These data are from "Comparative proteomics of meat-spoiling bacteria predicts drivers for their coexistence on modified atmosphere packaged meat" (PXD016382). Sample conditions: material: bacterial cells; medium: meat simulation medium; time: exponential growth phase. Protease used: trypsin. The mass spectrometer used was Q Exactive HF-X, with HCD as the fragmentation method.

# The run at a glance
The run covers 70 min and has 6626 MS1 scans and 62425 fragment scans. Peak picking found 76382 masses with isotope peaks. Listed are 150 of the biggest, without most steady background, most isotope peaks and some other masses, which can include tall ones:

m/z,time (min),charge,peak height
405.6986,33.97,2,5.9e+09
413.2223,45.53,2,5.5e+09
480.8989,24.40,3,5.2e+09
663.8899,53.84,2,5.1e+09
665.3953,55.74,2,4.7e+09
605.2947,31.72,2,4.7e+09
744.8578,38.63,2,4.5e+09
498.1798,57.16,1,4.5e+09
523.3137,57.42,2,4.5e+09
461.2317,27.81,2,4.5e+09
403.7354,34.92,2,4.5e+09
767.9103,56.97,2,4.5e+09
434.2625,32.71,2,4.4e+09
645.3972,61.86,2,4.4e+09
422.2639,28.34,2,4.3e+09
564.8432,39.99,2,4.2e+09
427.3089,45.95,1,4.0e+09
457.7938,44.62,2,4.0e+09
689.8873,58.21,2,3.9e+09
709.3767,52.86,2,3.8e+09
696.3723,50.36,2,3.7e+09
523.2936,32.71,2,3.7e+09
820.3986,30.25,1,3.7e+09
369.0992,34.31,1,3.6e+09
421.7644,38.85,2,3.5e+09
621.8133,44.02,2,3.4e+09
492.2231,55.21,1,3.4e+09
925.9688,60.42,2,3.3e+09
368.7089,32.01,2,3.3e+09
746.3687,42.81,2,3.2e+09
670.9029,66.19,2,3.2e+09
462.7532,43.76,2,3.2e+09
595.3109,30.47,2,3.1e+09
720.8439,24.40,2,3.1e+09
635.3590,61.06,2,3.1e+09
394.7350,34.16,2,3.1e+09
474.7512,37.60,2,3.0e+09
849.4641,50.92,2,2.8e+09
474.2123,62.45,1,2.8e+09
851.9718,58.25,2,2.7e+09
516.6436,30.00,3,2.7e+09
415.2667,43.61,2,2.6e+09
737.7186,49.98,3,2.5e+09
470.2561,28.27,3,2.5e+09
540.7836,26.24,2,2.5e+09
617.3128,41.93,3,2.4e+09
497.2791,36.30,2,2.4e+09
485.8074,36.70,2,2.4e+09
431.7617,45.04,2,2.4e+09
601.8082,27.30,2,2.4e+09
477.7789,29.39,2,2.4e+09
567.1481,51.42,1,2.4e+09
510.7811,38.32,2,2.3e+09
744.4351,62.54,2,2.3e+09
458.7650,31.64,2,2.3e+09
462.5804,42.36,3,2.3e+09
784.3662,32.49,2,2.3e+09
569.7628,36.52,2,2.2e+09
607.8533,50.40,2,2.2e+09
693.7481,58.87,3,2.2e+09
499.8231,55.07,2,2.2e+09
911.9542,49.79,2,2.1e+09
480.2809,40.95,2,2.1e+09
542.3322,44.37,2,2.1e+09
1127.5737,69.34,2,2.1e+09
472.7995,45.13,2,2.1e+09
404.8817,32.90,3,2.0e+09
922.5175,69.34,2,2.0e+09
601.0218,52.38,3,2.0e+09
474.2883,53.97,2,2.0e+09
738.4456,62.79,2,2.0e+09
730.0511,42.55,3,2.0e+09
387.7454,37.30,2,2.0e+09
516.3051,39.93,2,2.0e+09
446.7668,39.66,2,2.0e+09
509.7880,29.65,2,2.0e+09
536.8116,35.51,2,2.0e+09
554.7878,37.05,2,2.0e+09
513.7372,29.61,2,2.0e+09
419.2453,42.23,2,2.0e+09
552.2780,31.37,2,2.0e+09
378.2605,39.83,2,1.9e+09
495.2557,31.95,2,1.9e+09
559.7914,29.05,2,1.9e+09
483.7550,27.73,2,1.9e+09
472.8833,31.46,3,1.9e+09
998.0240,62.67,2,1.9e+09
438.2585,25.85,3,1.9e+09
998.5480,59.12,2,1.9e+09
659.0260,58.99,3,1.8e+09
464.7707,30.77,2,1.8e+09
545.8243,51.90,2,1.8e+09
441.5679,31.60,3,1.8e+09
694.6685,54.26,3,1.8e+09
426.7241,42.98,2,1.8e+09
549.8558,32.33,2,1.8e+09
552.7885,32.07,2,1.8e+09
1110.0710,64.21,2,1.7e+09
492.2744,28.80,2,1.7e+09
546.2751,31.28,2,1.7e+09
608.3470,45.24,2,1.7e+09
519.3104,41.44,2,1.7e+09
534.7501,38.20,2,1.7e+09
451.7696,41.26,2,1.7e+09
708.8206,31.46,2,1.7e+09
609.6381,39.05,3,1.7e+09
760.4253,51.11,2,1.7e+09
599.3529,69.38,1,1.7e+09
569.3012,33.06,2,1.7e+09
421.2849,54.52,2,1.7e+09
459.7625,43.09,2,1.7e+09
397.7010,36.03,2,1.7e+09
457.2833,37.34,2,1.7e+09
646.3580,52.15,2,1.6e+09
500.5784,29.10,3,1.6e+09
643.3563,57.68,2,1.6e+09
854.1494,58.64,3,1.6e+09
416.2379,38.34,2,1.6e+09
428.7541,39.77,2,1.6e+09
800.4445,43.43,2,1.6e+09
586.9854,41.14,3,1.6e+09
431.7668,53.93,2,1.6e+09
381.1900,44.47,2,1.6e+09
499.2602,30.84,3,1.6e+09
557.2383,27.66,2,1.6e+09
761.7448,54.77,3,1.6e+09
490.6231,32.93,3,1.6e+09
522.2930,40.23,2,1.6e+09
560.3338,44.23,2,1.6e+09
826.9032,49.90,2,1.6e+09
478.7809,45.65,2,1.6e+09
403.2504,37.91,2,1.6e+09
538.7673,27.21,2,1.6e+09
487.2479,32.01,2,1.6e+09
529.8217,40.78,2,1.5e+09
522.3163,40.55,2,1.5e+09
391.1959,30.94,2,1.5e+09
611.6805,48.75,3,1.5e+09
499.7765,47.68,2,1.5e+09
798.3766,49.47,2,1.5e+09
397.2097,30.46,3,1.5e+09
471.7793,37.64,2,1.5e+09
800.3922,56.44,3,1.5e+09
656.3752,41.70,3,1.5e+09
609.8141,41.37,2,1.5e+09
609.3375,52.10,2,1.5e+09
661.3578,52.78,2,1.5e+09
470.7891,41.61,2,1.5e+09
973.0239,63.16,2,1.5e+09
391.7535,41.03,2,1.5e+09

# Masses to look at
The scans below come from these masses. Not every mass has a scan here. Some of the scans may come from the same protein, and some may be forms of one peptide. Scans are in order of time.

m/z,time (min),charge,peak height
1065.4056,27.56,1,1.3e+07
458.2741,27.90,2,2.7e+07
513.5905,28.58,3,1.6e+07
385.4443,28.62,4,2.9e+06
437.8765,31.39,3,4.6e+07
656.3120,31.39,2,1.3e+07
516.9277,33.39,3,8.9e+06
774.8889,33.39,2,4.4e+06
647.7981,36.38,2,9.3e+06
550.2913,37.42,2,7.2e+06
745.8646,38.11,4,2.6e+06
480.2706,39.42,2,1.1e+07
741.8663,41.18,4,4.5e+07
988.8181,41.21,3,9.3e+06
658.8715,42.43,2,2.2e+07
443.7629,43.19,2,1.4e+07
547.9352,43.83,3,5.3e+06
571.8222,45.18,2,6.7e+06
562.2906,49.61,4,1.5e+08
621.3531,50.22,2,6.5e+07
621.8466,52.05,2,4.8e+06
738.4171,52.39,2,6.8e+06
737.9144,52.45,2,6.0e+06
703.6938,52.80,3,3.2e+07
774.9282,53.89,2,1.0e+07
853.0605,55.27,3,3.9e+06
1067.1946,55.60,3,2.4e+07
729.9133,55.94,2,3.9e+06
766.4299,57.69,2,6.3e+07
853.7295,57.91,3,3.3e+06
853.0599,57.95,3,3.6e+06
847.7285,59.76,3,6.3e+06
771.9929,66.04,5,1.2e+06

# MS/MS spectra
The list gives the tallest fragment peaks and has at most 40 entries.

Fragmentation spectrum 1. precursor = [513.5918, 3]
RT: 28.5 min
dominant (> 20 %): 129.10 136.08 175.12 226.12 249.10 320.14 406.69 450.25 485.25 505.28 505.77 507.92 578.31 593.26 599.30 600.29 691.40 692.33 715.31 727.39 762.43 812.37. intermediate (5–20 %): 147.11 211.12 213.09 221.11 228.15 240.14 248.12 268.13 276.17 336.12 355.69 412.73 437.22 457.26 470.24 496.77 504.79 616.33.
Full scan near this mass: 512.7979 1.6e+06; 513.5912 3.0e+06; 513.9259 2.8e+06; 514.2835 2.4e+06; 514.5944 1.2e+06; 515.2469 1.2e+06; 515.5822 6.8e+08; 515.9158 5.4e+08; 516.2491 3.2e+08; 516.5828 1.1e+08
Peak annotations: 175.12 = y1 +R | 437.22 = y3 +FD | 600.29 = y4 +Y | 715.31 = y5 +D | 812.37 = y6 +P | 406.69 = y6++ | 228.15 = b2 +AR | 485.25 = b4 +QE | 599.30 = b5 +N | 727.39 = b6 +K | 412.73 = b7++ +P | 470.24 = b8++ +D | 211.12 = b2-NH3 | 355.69 = b6-NH3++ | 457.26 = a4 | 507.92 = precursor-NH3+++ | 213.09 = internal-PD | 136.08 = immonium Y
Candidates:
1. ARQENKPDYFDR: firm
Another precursor seems to contribute: QHALQQFR [z=2] - 450.25 = b4 | 578.31 = b5 | 691.40 = y5 | 762.43 = y6

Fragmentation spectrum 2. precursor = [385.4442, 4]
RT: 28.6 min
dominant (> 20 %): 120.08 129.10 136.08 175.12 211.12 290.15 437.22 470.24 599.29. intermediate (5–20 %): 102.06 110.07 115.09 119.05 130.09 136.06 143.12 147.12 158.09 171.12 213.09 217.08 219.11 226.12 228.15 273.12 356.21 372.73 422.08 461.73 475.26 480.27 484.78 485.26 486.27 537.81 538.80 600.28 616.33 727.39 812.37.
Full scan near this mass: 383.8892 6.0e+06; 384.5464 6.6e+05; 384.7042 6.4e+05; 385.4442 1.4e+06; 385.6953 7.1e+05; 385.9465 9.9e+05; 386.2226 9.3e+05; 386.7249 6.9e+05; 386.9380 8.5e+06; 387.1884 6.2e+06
The same neutral mass as scan 1, at another charge and at about the same time. The peaks in common include scan 1's b2, b4, b6, b8++, y1, y3, y4 and y6.
Peak annotations: 175.12 = y1 +R | 290.15 = y2 +D | 437.22 = y3 +F | 219.11 = y3++ | 600.28 = y4 +Y | 812.37 = y6 +PD | 228.15 = b2 +AR | 356.21 = b3 +Q | 485.26 = b4 +E | 727.39 = b6 +NK | 470.24 = b8++ +PD | 158.09 = y1-NH3 | 273.12 = y2-NH3 | 461.73 = y7-H2O++ | 211.12 = b2-NH3 | 213.09 = internal-PD | 102.06 = immonium E | 120.08 = immonium F | 136.08 = immonium Y
Candidates:
1. ARQENKPDYFDR: firm

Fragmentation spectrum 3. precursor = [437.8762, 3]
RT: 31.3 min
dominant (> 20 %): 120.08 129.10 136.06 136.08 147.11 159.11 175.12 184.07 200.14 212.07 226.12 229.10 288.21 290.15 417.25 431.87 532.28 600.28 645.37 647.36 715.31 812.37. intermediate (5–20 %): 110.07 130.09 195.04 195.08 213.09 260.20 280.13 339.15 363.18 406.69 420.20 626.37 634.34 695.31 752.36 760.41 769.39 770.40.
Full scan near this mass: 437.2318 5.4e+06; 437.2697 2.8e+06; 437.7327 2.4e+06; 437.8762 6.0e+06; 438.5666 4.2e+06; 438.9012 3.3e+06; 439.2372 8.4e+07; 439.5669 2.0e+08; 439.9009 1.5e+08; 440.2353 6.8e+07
Compared with scan 2, this peptide measures about 227.14 Da lighter. Shared peaks include that scan's y1, y2, y4 and y6.
Peak annotations: 175.12 = y1 +R | 290.15 = y2 +D | 600.28 = y4 +YF | 715.31 = y5 +D | 812.37 = y6 +P | 406.69 = y6++ | 420.20 = y3-NH3 | 695.31 = b6-NH3 | 431.87 = precursor-H2O+++ | 120.08 = immonium F | 136.08 = immonium Y
Candidates:
1. QENKPDYFDR: firm

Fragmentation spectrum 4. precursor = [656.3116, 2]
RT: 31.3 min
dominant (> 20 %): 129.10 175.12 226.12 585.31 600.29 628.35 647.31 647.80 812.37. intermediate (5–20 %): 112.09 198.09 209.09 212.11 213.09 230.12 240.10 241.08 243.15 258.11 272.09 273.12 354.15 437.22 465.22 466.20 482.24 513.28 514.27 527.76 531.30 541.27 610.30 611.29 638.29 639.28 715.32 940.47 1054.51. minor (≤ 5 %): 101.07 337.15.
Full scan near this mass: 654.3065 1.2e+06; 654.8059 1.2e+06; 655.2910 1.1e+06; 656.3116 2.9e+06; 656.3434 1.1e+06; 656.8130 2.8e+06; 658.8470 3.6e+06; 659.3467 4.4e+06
The same neutral mass as scan 3, at another charge and at about the same time. Shared peaks include scan 3's y1, y4 and y6.
Peak annotations: 175.12 = y1 +R | 437.22 = y3 +FD | 600.29 = y4 +Y | 812.37 = y6 +PD | 940.47 = y7 +K | 1054.51 = y8 +N | 527.76 = y8++ | 258.11 = b2 +QE | 273.12 = y2-NH3 | 240.10 = b2-H2O | 241.08 = b2-NH3 | 354.15 = b3-H2O | 482.24 = b4-H2O | 101.07 = a1 | 230.12 = a2 | 647.31 = precursor-H2O++ | 647.80 = precursor-NH3++ | 213.09 = internal-PD | 243.15 = internal-NK | 112.09 = immonium R-NH3
Candidates:
1. QENKPDYFDR: firm

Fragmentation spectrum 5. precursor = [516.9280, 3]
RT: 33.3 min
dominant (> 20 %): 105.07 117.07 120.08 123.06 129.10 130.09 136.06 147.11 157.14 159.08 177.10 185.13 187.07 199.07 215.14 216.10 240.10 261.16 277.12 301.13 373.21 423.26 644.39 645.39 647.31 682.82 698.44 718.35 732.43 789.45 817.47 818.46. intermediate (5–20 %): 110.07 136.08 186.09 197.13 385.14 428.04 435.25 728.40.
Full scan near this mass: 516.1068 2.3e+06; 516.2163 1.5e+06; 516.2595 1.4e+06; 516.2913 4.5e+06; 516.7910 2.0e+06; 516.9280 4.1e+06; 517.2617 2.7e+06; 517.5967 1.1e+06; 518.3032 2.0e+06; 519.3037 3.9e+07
Peak annotations: 147.11 = y1 +K | 261.16 = y2 +N | 647.31 = y11++ | 682.82 = y12++ +A | 718.35 = y13++ +A | 185.13 = b2 +IA | 129.10 = y1-H2O | 130.09 = y1-NH3 | 157.14 = a2 | 216.10 = internal-ASG | 110.07 = immonium H | 120.08 = immonium F
Candidates:
1. IAASGETTHC[+57.0215]FINK: good

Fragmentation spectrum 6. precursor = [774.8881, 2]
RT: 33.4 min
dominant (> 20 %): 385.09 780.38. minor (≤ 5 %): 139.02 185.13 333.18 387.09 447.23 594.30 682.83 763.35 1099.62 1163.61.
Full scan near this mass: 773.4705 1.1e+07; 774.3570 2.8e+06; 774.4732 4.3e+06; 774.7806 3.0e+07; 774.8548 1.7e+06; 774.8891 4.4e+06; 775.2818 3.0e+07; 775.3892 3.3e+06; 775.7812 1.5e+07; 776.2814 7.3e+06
Peak annotations: 682.83 = y12++ | 185.13 = b2 +IA
Candidates:
1. IAASGETTHC[+57.0215]FINK: tentative

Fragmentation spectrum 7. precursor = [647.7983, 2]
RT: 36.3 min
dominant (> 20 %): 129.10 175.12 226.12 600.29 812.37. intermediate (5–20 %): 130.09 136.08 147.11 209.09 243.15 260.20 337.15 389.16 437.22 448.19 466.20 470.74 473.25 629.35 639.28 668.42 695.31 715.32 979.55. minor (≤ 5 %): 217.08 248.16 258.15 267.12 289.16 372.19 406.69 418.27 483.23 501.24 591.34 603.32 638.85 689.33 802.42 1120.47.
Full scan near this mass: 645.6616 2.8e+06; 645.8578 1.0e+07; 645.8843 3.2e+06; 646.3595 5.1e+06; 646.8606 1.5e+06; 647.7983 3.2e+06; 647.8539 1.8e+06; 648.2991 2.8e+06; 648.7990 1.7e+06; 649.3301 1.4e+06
Compared with scan 3, this peptide measures about 17.02 Da lighter. The peaks in common include scan 3's y1, y4, y5, y6 and y6++.
Peak annotations: 175.12 = y1 +R | 437.22 = y3 +FD | 600.29 = y4 +Y | 715.32 = y5 +D | 812.37 = y6 +P | 406.69 = y6++ | 470.74 = y7++ +K | 483.23 = b4 | 695.31 = b6 +PD | 1120.47 = b9 +YFD | 466.20 = b4-NH3 | 639.28 = precursor-NH3++ | 243.15 = internal-NK | 372.19 = internal-ENK | 136.08 = immonium Y
Candidates:
1. [-17.0265]-QENKPDYFDR: firm

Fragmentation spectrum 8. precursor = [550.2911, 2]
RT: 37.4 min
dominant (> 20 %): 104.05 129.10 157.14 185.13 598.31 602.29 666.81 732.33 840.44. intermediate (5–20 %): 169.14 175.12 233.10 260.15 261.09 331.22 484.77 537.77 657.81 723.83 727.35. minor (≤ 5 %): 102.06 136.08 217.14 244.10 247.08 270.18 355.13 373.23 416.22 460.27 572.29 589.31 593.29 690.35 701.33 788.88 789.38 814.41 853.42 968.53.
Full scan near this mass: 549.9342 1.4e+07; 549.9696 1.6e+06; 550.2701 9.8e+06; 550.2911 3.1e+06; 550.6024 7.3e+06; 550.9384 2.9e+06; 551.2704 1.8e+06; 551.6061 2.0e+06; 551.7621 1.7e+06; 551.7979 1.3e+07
Peak annotations: 175.12 = y1 +R | 598.31 = y4 +PYY | 727.35 = y5 +E | 840.44 = y6 +L | 968.53 = y7 +K | 484.77 = y7++ | 260.15 = b2 +MK | 373.23 = b3 +L | 102.06 = immonium E | 104.05 = immonium M | 136.08 = immonium Y
Candidates:
1. MKLEPYYR: firm

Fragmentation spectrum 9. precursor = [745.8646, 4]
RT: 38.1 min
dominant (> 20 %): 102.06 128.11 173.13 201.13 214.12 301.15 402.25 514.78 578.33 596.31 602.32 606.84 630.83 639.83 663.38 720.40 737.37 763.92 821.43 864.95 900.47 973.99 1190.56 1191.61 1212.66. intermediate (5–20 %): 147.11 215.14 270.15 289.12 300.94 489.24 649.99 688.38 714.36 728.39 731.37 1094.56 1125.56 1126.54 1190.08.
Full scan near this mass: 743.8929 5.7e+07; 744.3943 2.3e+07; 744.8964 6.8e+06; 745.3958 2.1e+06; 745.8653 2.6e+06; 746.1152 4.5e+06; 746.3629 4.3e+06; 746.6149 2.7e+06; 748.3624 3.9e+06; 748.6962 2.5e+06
Peak annotations: 147.11 = y1 +K | 578.33 = y10++ | 1212.66 = y11 +G | 606.84 = y11++ | 663.38 = y12++ +I | 720.40 = y13++ +N | 763.92 = y14++ +S | 821.43 = y15++ +D | 864.95 = y16++ +S | 900.47 = y17++ +A | 973.99 = y18++ +M[+15.9949] | 201.13 = b2 +VT | 489.24 = b5 +SSN | 602.32 = b6 +I | 731.37 = b7 +E | 270.15 = b3-H2O | 173.13 = a2 | 289.12 = internal-SSN | 102.06 = immonium E
Candidates:
1. VTSSNIESSEM[+15.9949]ASDSNIGPYSHLRPASK: firm

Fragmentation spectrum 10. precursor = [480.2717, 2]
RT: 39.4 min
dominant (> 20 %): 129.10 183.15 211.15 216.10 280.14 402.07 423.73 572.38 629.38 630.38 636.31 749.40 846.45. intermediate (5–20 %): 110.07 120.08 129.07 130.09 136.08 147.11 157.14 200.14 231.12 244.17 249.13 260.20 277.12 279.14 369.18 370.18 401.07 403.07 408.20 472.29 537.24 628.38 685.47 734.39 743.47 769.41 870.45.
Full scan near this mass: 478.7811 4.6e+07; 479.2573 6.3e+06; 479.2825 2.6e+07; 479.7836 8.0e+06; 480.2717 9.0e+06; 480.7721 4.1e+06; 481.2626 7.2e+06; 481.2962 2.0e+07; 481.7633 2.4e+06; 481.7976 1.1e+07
Peak annotations: 147.11 = y1 +K | 408.20 = y3 +C[+57.0215]T | 537.24 = y4 +E | 636.31 = y5 +V | 749.40 = y6 +L | 846.45 = y7 +P | 423.73 = y7++ | 211.15 = b2 +LP | 129.10 = y1-H2O | 130.09 = y1-NH3 | 183.15 = a2
Candidates:
1. LPLVEC[+57.0215]TK: firm

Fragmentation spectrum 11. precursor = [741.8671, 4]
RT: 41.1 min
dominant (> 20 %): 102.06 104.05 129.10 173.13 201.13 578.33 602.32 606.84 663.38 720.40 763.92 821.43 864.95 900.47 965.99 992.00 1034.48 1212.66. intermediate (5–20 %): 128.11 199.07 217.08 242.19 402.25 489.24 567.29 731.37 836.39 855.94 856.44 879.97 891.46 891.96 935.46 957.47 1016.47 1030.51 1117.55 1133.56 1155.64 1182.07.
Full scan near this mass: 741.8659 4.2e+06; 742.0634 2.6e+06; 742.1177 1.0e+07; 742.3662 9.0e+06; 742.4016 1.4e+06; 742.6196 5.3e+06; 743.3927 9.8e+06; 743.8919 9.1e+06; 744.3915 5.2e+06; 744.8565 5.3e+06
Against scan 9, this peptide measures about 15.99 Da lighter. Shared peaks include scan 9's y11, y11++, y12++, y13++, y14++, y15++, y16++ and y17++. Moved by the same mass, divided by the ion's charge: scan 9's y18++ to 965.99.
Peak annotations: 1155.64 = y10 | 578.33 = y10++ | 1212.66 = y11 +G | 606.84 = y11++ | 663.38 = y12++ +I | 720.40 = y13++ +N | 763.92 = y14++ +S | 821.43 = y15++ +D | 864.95 = y16++ +S | 900.47 = y17++ +A | 965.99 = y18++ +M | 1030.51 = y19++ +E | 1117.55 = y21++ +SS | 1182.07 = y22++ +E | 201.13 = b2 +VT | 489.24 = b5 +SSN | 602.32 = b6 +I | 731.37 = b7 +E | 1034.48 = b10 +SSE | 129.10 = y1-H2O | 855.94 = y16-H2O++ | 856.44 = y16-NH3++ | 891.46 = y17-H2O++ | 891.96 = y17-NH3++ | 957.47 = y18-NH3++ | 1016.47 = b10-H2O | 173.13 = a2 | 199.07 = internal-ES-H2O | 217.08 = internal-ES | 102.06 = immonium E | 104.05 = immonium M
Candidates:
1. VTSSNIESSEMASDSNIGPYSHLRPASK: firm

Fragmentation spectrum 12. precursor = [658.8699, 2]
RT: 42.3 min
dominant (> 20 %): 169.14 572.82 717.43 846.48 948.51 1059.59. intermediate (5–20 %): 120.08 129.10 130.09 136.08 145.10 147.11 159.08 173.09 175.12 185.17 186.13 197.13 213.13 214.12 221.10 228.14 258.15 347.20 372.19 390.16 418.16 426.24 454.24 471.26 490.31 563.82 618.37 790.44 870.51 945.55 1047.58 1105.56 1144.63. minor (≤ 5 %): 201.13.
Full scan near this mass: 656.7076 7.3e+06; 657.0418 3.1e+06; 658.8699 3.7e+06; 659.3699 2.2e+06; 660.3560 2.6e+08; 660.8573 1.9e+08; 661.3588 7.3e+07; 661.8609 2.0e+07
Peak annotations: 175.12 = y1 +R | 490.31 = y4 +TTL | 618.37 = y5 +Q | 717.43 = y6 +V | 846.48 = y7 +E | 945.55 = y8 +V | 1059.59 = y9 +N | 159.08 = b2 +TG | 258.15 = b3 +V | 372.19 = b4 +N | 471.26 = b5 +V | 454.24 = b5-NH3
Candidates:
1. TGVNVEVQTTLR: firm

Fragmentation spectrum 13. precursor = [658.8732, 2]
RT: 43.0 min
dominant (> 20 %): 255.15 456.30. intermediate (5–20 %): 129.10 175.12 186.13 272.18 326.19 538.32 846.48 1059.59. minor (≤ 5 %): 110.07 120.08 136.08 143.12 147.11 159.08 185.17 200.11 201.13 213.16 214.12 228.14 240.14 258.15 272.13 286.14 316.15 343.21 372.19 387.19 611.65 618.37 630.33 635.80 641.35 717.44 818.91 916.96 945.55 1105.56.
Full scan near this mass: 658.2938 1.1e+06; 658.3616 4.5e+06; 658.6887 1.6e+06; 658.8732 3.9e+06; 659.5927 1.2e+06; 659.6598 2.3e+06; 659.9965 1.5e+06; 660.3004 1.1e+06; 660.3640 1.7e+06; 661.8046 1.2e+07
The same precursor as scan 12. Recurring here: that scan's b2, b3, b4, y1, y6, y7, y8 and y9.
Peak annotations: 175.12 = y1 +R | 717.44 = y6 | 846.48 = y7 +E | 945.55 = y8 +V | 1059.59 = y9 +N | 159.08 = b2 +TG | 258.15 = b3 +V | 372.19 = b4 +N | 240.14 = b3-H2O
Candidates:
1. TGVNVEVQTTLR: firm

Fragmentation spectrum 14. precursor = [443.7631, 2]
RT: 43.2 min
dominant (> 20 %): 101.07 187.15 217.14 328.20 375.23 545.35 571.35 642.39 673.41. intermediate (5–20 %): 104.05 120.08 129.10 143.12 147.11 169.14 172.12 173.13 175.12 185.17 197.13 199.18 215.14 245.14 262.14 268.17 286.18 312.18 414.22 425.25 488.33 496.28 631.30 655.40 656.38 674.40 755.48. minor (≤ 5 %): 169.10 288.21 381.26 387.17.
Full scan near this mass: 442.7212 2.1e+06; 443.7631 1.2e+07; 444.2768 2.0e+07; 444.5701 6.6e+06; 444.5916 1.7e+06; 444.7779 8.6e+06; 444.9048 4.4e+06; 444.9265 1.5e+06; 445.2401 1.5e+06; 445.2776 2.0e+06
Peak annotations: 147.11 = y1 +K | 642.39 = y6 | 755.48 = y7 +I | 245.14 = b2 +MI | 217.14 = a2 | 104.05 = immonium M
Candidates:
1. MIVPEGLK: speculative

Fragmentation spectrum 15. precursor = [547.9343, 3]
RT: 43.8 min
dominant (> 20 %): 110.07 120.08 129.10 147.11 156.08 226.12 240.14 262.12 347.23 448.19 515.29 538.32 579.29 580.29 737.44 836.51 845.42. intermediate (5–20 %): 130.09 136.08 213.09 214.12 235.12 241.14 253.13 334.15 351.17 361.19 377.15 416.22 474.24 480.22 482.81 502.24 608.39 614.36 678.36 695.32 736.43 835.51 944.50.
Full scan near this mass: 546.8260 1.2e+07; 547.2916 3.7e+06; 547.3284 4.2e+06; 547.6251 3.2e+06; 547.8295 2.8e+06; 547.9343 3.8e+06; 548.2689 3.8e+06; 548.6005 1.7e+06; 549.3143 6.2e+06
Peak annotations: 156.08 = y1 +H | 253.13 = y2 +P | 474.24 = y7++ | 580.29 = y9++ +PD | 235.12 = y2-H2O | 213.09 = a2 | 110.07 = immonium H | 120.08 = immonium F | 136.08 = immonium Y
Candidates:
1. [-17.0265]-QENKPDYFDRLPH: good

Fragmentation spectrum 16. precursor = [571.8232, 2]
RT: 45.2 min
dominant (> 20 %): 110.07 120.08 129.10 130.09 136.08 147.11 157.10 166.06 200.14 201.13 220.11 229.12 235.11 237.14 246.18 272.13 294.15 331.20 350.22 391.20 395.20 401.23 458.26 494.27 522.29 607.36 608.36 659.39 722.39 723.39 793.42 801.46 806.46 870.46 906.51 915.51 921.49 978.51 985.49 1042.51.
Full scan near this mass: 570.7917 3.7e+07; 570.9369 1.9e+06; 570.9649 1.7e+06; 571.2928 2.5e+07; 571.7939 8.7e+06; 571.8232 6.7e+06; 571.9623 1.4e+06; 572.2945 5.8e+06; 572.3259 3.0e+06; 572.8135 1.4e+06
Peak annotations: 147.11 = y1 +K | 246.18 = y2 +V | 793.42 = y7 | 906.51 = y8 +L | 522.29 = y9++ +H | 237.14 = b2 +VH | 350.22 = b3 +L | 129.10 = y1-H2O | 130.09 = y1-NH3 | 978.51 = b9-H2O | 110.07 = immonium H | 120.08 = immonium F
Candidates:
1. VHLGN[+0.9840]FVEVK: good

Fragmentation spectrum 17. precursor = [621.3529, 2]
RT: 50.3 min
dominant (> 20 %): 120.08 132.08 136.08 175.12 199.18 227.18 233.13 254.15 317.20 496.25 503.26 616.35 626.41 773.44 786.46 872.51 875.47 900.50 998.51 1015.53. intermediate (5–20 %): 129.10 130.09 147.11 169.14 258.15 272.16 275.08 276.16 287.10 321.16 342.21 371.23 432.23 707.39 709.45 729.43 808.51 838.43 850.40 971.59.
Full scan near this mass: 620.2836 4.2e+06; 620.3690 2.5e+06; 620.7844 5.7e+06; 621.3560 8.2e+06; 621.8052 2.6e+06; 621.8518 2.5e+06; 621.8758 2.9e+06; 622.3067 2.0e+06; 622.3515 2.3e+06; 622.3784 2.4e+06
Peak annotations: 175.12 = y1 +R | 317.20 = y3 +AA | 432.23 = y4 +D | 503.26 = y5 +A | 616.35 = y6 +L | 729.43 = y7 +L | 786.46 = y8 +G | 900.50 = y9 +N | 1015.53 = y10 +D | 227.18 = b2 +LL | 342.21 = b3 +D | 998.51 = y10-NH3 | 496.25 = b5-NH3 | 199.18 = a2 | 287.10 = internal-DNG
Candidates:
1. LLDNGLLADAAR: firm
Another precursor seems to contribute: ASIVVM[+15.9949]GPLLAR [z=2] - 272.16 = b3 | 371.23 = b4 | 773.44 = y7 | 872.51 = y8

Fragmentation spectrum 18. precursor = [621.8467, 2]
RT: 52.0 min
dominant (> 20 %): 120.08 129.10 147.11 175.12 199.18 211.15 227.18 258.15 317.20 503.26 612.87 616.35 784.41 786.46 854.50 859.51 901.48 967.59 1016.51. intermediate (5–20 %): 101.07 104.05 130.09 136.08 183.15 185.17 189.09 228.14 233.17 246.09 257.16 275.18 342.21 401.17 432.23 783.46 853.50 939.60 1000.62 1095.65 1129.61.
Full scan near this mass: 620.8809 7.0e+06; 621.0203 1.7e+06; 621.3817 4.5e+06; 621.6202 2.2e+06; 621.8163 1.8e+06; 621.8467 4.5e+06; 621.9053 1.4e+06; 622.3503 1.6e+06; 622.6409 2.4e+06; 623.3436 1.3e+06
Against scan 17, the neutral mass is about 0.99 Da heavier. Shared peaks include scan 17's b2, b3, y1, y3, y4, y5, y6 and y8. Shifted by that mass: that scan's y9 to 901.48, y10 to 1016.51.
Peak annotations: 175.12 = y1 +R | 317.20 = y3 +AA | 432.23 = y4 +D | 503.26 = y5 +A | 616.35 = y6 +L | 786.46 = y8 +GL | 901.48 = y9 +N[+0.9840] | 1016.51 = y10 +D | 227.18 = b2 +LL | 342.21 = b3 +D | 199.18 = a2 | 401.17 = internal-LDN[+0.9840]G
Candidates:
1. LLDN[+0.9840]GLLADAAR: firm

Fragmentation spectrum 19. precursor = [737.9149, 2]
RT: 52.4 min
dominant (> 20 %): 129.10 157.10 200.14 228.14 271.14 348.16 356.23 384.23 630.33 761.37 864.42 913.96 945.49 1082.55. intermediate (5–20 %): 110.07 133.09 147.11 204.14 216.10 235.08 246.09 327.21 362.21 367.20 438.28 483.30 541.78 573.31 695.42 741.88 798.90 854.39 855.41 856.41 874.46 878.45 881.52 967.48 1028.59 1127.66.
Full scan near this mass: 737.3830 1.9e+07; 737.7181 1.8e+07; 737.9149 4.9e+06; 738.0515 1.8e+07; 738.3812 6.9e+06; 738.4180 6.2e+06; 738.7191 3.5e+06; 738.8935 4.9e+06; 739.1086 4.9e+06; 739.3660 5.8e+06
Peak annotations: 147.11 = y1 +K | 695.42 = y7 | 881.52 = y9 +SV | 1028.59 = y10 +F | 1127.66 = y11 +V | 235.08 = b2 +M[+15.9949]S | 348.16 = b3 +I | 129.10 = y1-H2O
Candidates:
1. M[+15.9949]SIVFSVPSPAPVK: good

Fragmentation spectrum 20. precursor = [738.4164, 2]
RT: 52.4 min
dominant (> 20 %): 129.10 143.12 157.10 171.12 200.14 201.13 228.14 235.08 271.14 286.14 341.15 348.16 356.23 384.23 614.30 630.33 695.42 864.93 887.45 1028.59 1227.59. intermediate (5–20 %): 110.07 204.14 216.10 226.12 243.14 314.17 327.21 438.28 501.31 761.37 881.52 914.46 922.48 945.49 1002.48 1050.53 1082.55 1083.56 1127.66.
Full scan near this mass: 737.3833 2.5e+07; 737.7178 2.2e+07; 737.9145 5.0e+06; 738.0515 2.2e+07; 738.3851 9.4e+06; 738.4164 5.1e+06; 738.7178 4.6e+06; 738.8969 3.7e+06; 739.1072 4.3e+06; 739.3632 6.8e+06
Peak annotations: 695.42 = y7 | 881.52 = y9 +SV | 1028.59 = y10 +F | 1127.66 = y11 +V | 235.08 = b2 +M[+15.9949]S | 348.16 = b3 +I | 129.10 = y1-H2O
Candidates:
1. M[+15.9949]SIVFSVPSPAPVK picked at isotope +1: fair

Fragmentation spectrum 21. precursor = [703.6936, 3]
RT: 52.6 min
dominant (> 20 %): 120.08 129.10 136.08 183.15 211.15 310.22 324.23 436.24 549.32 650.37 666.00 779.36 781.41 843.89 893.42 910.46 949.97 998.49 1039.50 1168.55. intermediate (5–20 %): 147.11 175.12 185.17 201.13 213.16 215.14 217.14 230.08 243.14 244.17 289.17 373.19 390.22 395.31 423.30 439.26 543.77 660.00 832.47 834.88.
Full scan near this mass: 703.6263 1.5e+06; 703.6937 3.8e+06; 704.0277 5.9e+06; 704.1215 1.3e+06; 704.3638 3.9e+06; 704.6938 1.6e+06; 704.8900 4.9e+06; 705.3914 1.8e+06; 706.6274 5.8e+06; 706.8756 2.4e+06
Peak annotations: 175.12 = y1 +R | 289.17 = y2 +N | 436.24 = y3 +F | 549.32 = y4 +I | 650.37 = y5 +T | 781.41 = y6 +M | 910.46 = y7 +E | 1039.50 = y8 +E | 1168.55 = y9 +E | 779.36 = y12++ +C[+57.0215]TK | 843.89 = y13++ +E | 893.42 = y14++ +V | 949.97 = y15++ +L | 998.49 = y16++ +P | 666.00 = y16+++ | 211.15 = b2 +LP | 324.23 = b3 +L | 423.30 = b4 +V | 834.88 = y13-H2O++ | 183.15 = a2 | 395.31 = a4 | 185.17 = internal-LV-CO | 213.16 = internal-LV | 215.14 = internal-TI | 310.22 = internal-PLV | 439.26 = internal-PLVE | 120.08 = immonium F
Candidates:
1. LPLVEC[+57.0215]TKEEEMTIFNR: firm

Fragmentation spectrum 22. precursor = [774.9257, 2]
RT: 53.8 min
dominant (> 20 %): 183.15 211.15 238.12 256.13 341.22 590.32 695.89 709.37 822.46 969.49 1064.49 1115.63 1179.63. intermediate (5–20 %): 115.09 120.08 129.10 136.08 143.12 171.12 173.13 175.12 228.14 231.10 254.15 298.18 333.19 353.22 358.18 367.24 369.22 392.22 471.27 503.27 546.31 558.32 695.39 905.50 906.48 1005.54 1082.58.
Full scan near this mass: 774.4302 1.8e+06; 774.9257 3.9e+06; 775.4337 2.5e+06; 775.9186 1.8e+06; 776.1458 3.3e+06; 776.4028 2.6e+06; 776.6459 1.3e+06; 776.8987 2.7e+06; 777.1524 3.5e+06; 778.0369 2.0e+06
Peak annotations: 175.12 = y1 +R | 333.19 = y3 +SA | 546.31 = y5 +NV | 709.37 = y6 +Y | 822.46 = y7 +I | 969.49 = y8 +M[+15.9949] | 1082.58 = y9 +I | 1179.63 = y10 +P | 590.32 = y10++ | 695.39 = y12++ +PL | 256.13 = b3 +ASP | 369.22 = b4 +L | 905.50 = y8-CH4SO | 1115.63 = y10-CH4SO | 558.32 = y10-CH4SO++ | 238.12 = b3-H2O | 228.14 = a3 | 341.22 = a4 | 183.15 = internal-PL-CO | 211.15 = internal-PL | 298.18 = internal-SPL | 358.18 = internal-PIM[+15.9949] | 471.27 = internal-LPIM[+15.9949] | 136.08 = immonium Y | 695.89 = y12++ isotope
Candidates:
1. ASPLPIM[+15.9949]IYNVSAR picked at isotope +1: firm

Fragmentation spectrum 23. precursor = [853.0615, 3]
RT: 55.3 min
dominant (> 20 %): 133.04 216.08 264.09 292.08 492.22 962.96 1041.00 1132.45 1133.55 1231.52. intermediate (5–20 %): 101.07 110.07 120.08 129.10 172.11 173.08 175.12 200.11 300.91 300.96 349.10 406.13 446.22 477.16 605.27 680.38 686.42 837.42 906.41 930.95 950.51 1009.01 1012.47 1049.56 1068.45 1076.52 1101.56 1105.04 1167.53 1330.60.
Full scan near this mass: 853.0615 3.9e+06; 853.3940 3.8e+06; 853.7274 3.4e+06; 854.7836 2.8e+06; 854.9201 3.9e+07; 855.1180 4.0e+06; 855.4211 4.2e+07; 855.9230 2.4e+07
Peak annotations: 175.12 = y1 +R | 1132.45 = y9 | 1231.52 = y10 +V | 1330.60 = y11 +V | 906.41 = y16++ | 962.96 = y17++ +I | 1041.00 = y19++ +GV | 1076.52 = y20++ +A | 1105.04 = y21++ +G | 1133.55 = y22++ +G | 292.08 = b2 +C[+57.0215]M | 349.10 = b3 +G | 406.13 = b4 +G | 477.16 = b5 +A | 1068.45 = y9-CH4SO | 1167.53 = y10-CH4SO | 930.95 = y17-CH4SO++ | 1009.01 = y19-CH4SO++ | 133.04 = a1 | 264.09 = a2 | 110.07 = immonium H
Candidates:
1. C[+57.0215]MGGAGVISVASHVVGNEM[+15.9949]SEMYR: tentative
2. C[+57.0215]MGGAGVISVASHVVGNEMSEM[+15.9949]YR: speculative
Same sequence; the site is what is uncertain.

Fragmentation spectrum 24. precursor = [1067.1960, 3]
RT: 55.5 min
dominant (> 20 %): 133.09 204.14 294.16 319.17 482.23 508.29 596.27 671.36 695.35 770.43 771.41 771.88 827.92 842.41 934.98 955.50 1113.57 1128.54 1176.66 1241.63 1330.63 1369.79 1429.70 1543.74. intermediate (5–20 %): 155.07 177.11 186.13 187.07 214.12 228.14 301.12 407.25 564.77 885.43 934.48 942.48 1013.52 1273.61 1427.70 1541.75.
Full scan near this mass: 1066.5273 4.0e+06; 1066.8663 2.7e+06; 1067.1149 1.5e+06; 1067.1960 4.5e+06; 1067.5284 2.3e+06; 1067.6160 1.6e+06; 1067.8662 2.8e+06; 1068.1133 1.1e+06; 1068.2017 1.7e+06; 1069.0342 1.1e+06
Peak annotations: 204.14 = y2 +GK | 319.17 = y3 +D | 482.23 = y4 +Y | 596.27 = y5 +N | 695.35 = y6 +V | 842.41 = y7 +F | 955.50 = y8 +I | 1113.57 = y10 +GT | 1273.61 = y11 +C[+57.0215] | 1330.63 = y12 +G | 1429.70 = y13 +V | 1543.74 = y14 +N | 294.16 = b3 +VGH | 407.25 = b4 +L | 508.29 = b5 +T | 671.36 = b6 +Y | 770.43 = b7 +V | 942.48 = b9 +GD | 1013.52 = b10 +A | 1128.54 = b11 +D | 564.77 = b11++ | 1241.63 = b12 +L | 1427.70 = b14 +GE | 1541.75 = b15 +N | 827.92 = b16++ +I | 934.48 = b18++ +NV | 186.13 = y2-H2O | 187.07 = internal-DA | 214.12 = internal-NV | 228.14 = internal-NI | 934.98 = b18++ isotope
Candidates:
1. VGHLTYVGDADLGENINVGC[+57.0215]GTIFVNYDGK picked at isotope +2: firm

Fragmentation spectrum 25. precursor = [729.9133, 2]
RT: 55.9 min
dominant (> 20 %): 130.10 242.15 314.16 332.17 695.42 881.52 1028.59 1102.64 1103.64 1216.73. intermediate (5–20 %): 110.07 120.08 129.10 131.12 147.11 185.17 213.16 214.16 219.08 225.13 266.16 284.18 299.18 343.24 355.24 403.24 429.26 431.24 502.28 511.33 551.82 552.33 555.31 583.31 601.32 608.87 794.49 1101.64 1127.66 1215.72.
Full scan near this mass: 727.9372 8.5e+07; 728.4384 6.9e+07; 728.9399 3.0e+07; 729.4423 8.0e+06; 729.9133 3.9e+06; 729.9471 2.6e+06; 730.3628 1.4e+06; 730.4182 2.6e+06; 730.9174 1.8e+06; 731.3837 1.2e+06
Against scan 19, this peptide measures about 16.00 Da lighter. Shared peaks include that scan's y1, y7, y9, y10 and y11. Shifted by that mass: that scan's b3 to 332.17.
Peak annotations: 147.11 = y1 +K | 343.24 = y3 +PV | 511.33 = y5 +PA | 695.42 = y7 +PS | 794.49 = y8 +V | 881.52 = y9 +S | 1028.59 = y10 +F | 1127.66 = y11 +V | 219.08 = b2 +MS | 332.17 = b3 +I | 431.24 = b4 +V | 129.10 = y1-H2O | 314.16 = b3-H2O | 403.24 = a4 | 185.17 = internal-IV-CO | 213.16 = internal-IV | 120.08 = immonium F
Candidates:
1. MSIVFSVPSPAPVK: firm

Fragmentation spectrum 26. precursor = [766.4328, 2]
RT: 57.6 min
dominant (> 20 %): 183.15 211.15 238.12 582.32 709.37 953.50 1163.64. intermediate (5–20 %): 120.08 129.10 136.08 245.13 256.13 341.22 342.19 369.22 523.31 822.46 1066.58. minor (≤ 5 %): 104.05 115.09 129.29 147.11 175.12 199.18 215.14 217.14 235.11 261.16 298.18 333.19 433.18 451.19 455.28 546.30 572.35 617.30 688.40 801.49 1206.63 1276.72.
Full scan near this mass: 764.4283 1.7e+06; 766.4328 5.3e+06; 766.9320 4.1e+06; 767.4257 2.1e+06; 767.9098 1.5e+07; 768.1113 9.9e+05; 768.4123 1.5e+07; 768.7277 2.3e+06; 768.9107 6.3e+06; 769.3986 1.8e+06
Peak annotations: 175.12 = y1 +R | 333.19 = y3 +SA | 546.30 = y5 +NV | 709.37 = y6 +Y | 822.46 = y7 +I | 953.50 = y8 +M | 1066.58 = y9 +I | 1163.64 = y10 +P | 582.32 = y10++ | 1276.72 = y11 +L | 256.13 = b3 +ASP | 369.22 = b4 +L | 238.12 = b3-H2O | 341.22 = a4 | 183.15 = internal-PL-CO | 211.15 = internal-PL | 245.13 = internal-IM | 298.18 = internal-SPL | 342.19 = internal-PIM | 455.28 = internal-LPIM | 104.05 = immonium M | 136.08 = immonium Y
Candidates:
1. ASPLPIMIYNVSAR: firm

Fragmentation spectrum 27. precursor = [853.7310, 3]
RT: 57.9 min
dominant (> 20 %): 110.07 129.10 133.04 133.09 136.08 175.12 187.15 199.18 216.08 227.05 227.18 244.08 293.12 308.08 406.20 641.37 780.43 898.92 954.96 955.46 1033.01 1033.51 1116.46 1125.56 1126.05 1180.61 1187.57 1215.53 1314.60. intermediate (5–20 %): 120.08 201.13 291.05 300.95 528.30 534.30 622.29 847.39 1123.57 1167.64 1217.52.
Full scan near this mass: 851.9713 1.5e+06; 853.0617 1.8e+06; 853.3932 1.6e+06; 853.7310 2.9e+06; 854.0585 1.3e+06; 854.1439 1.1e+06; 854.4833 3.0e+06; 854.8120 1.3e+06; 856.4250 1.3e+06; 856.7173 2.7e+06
Peak annotations: 175.12 = y1 +R | 1116.46 = y9 | 1215.53 = y10 +V | 1314.60 = y11 +V | 954.96 = y17++ | 1033.01 = y19++ +GV | 1125.56 = y22++ +GGA | 308.08 = b2 +C[+57.0215]M[+15.9949] | 622.29 = b13++ | 244.08 = b2-CH4SO | 133.04 = a1 | 847.39 = precursor-NH3+++ | 110.07 = immonium H | 136.08 = immonium Y | 955.46 = y17++ isotope | 1033.51 = y19++ isotope | 1126.05 = y22++ isotope
Candidates:
1. C[+57.0215]M[+15.9949]GGAGVISVASHVVGNEMSEMYR picked at isotope +2: good

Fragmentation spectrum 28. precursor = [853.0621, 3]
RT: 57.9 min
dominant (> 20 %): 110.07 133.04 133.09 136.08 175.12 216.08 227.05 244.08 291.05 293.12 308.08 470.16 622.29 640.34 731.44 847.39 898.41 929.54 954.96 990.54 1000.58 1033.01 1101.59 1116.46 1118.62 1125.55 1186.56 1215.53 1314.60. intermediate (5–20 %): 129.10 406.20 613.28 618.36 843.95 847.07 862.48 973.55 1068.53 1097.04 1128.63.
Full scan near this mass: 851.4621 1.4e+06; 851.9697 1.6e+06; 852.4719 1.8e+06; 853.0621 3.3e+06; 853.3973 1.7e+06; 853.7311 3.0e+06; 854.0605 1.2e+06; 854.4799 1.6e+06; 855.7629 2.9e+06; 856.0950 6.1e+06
Peak annotations: 175.12 = y1 +R | 1116.46 = y9 | 1215.53 = y10 +V | 1314.60 = y11 +V | 898.41 = y16++ | 954.96 = y17++ +I | 1033.01 = y19++ +GV | 1068.53 = y20++ +A | 1097.04 = y21++ +G | 1125.55 = y22++ +G | 308.08 = b2 +C[+57.0215]M[+15.9949] | 622.29 = b13++ | 244.08 = b2-CH4SO | 613.28 = b13-H2O++ | 133.04 = a1 | 847.07 = precursor-H2O+++ | 847.39 = precursor-NH3+++ | 110.07 = immonium H | 136.08 = immonium Y
Candidates:
1. C[+57.0215]M[+15.9949]GGAGVISVASHVVGNEMSEMYR: good

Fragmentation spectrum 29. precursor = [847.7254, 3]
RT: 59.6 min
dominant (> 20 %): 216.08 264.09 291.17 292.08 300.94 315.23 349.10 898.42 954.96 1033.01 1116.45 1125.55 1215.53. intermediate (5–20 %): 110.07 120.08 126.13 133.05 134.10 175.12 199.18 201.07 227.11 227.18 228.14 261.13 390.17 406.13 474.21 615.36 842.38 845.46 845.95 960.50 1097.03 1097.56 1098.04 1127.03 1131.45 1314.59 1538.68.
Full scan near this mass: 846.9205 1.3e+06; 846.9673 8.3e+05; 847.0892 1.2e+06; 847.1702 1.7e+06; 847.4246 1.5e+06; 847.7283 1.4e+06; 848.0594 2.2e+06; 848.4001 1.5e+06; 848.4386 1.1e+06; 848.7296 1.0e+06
Compared with scan 28, this peptide measures about 16.01 Da lighter. The peaks in common include scan 28's y9, y10, y11, y16++, y17++, y19++, y21++ and y22++.
Peak annotations: 175.12 = y1 +R | 1116.45 = y9 | 1215.53 = y10 +V | 1314.59 = y11 +V | 1538.68 = y13 +SH | 898.42 = y16++ +SVA | 954.96 = y17++ +I | 1033.01 = y19++ +GV | 1097.03 = y21++ +GA | 1125.55 = y22++ +G | 292.08 = b2 +C[+57.0215]M | 349.10 = b3 +G | 406.13 = b4 +G | 133.05 = a1 | 264.09 = a2 | 228.14 = internal-AGV | 110.07 = immonium H
Candidates:
1. C[+57.0215]MGGAGVISVASHVVGNEMSEMYR: good

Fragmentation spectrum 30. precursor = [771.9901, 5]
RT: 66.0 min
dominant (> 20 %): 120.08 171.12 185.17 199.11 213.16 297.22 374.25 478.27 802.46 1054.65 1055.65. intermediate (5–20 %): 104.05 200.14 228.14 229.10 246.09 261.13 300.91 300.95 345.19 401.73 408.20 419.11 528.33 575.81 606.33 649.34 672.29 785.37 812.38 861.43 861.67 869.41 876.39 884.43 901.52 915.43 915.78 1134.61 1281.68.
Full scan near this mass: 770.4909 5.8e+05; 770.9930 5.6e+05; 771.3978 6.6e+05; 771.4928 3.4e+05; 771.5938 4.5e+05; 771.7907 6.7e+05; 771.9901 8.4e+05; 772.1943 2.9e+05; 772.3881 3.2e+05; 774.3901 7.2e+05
Peak annotations: none
Candidates: no reliable match

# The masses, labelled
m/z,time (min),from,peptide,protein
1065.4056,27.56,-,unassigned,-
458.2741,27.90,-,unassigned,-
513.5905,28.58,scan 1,ARQENKPDYFDR,glmU
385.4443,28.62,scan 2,ARQENKPDYFDR,glmU
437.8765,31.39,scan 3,QENKPDYFDR,glmU
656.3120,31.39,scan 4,QENKPDYFDR,glmU
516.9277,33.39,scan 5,IAASGETTHC[+57.0215]FINK,Acyl-CoA thioesterase (A0AAW9JWJ9)
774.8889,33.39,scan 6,IAASGETTHC[+57.0215]FINK (uncertain),"Acyl-CoA thioesterase (A0AAW9JWJ9), if the peptide is right"
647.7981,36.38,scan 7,[-17.0265]-QENKPDYFDR,glmU
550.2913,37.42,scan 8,MKLEPYYR,Acyl-CoA thioesterase (A0AAW9JWJ9)
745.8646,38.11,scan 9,VTSSNIESSEM[+15.9949]ASDSNIGPYSHLRPASK,glmU
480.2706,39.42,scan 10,LPLVEC[+57.0215]TK,dapA
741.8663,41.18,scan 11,VTSSNIESSEMASDSNIGPYSHLRPASK,glmU
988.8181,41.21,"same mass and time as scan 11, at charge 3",VTSSNIESSEMASDSNIGPYSHLRPASK,glmU
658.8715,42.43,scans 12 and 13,TGVNVEVQTTLR,dapA
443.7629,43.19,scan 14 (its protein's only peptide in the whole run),MIVPEGLK (only a guess),"Class F sortase (A0A7Z8D0N5), if the peptide is right (rests on one peptide)"
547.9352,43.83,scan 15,[-17.0265]-QENKPDYFDRLPH,glmU
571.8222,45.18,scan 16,VHLGN[+0.9840]FVEVK,glmU
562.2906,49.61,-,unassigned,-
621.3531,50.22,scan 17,LLDNGLLADAAR,dapA
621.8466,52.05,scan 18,LLDN[+0.9840]GLLADAAR,dapA
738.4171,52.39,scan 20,M[+15.9949]SIVFSVPSPAPVK picked at isotope +1 (uncertain),"dapA, if the peptide is right"
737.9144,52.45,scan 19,M[+15.9949]SIVFSVPSPAPVK,dapA
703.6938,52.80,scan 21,LPLVEC[+57.0215]TKEEEMTIFNR,dapA
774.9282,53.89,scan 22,ASPLPIM[+15.9949]IYNVSAR picked at isotope +1,dapA
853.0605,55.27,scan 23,C[+57.0215]MGGAGVISVASHVVGNEM[+15.9949]SEMYR (site uncertain),dapA
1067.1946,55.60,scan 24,VGHLTYVGDADLGENINVGC[+57.0215]GTIFVNYDGK picked at isotope +2,glmU
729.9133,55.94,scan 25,MSIVFSVPSPAPVK,dapA
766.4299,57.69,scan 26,ASPLPIMIYNVSAR,dapA
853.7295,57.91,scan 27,C[+57.0215]M[+15.9949]GGAGVISVASHVVGNEMSEMYR picked at isotope +2,dapA
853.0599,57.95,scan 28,C[+57.0215]M[+15.9949]GGAGVISVASHVVGNEMSEMYR,dapA
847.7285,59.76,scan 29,C[+57.0215]MGGAGVISVASHVVGNEMSEMYR,dapA
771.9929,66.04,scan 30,unassigned,-

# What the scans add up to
- Scans 1, 2, 3, 4, 7, 9, 11, 15, 16 and 24: 6 peptides of Bifunctional protein GlmU (glmU, A0AAW9JRB1). These scans cover residues 310-337, 342-351, 361-390 and 441-455 of its 455 residues.
- Scans 5 and 8: 2 peptides of Acyl-CoA thioesterase (RAK27_10005, A0AAW9JWJ9). These scans cover residues 1-8 and 100-113 of its 139 residues. Scan 6 may belong here too.
- Scans 10, 12, 13, 17, 18, 19, 21, 22, 23, 25, 26, 27, 28 and 29: 7 peptides of 4-hydroxy-tetrahydrodipicolinate synthase (dapA, A0AAW9JYF3). These scans cover residues 129-154, 199-234, 243-256 and 271-287 of its 292 residues. Scan 20 may belong here too.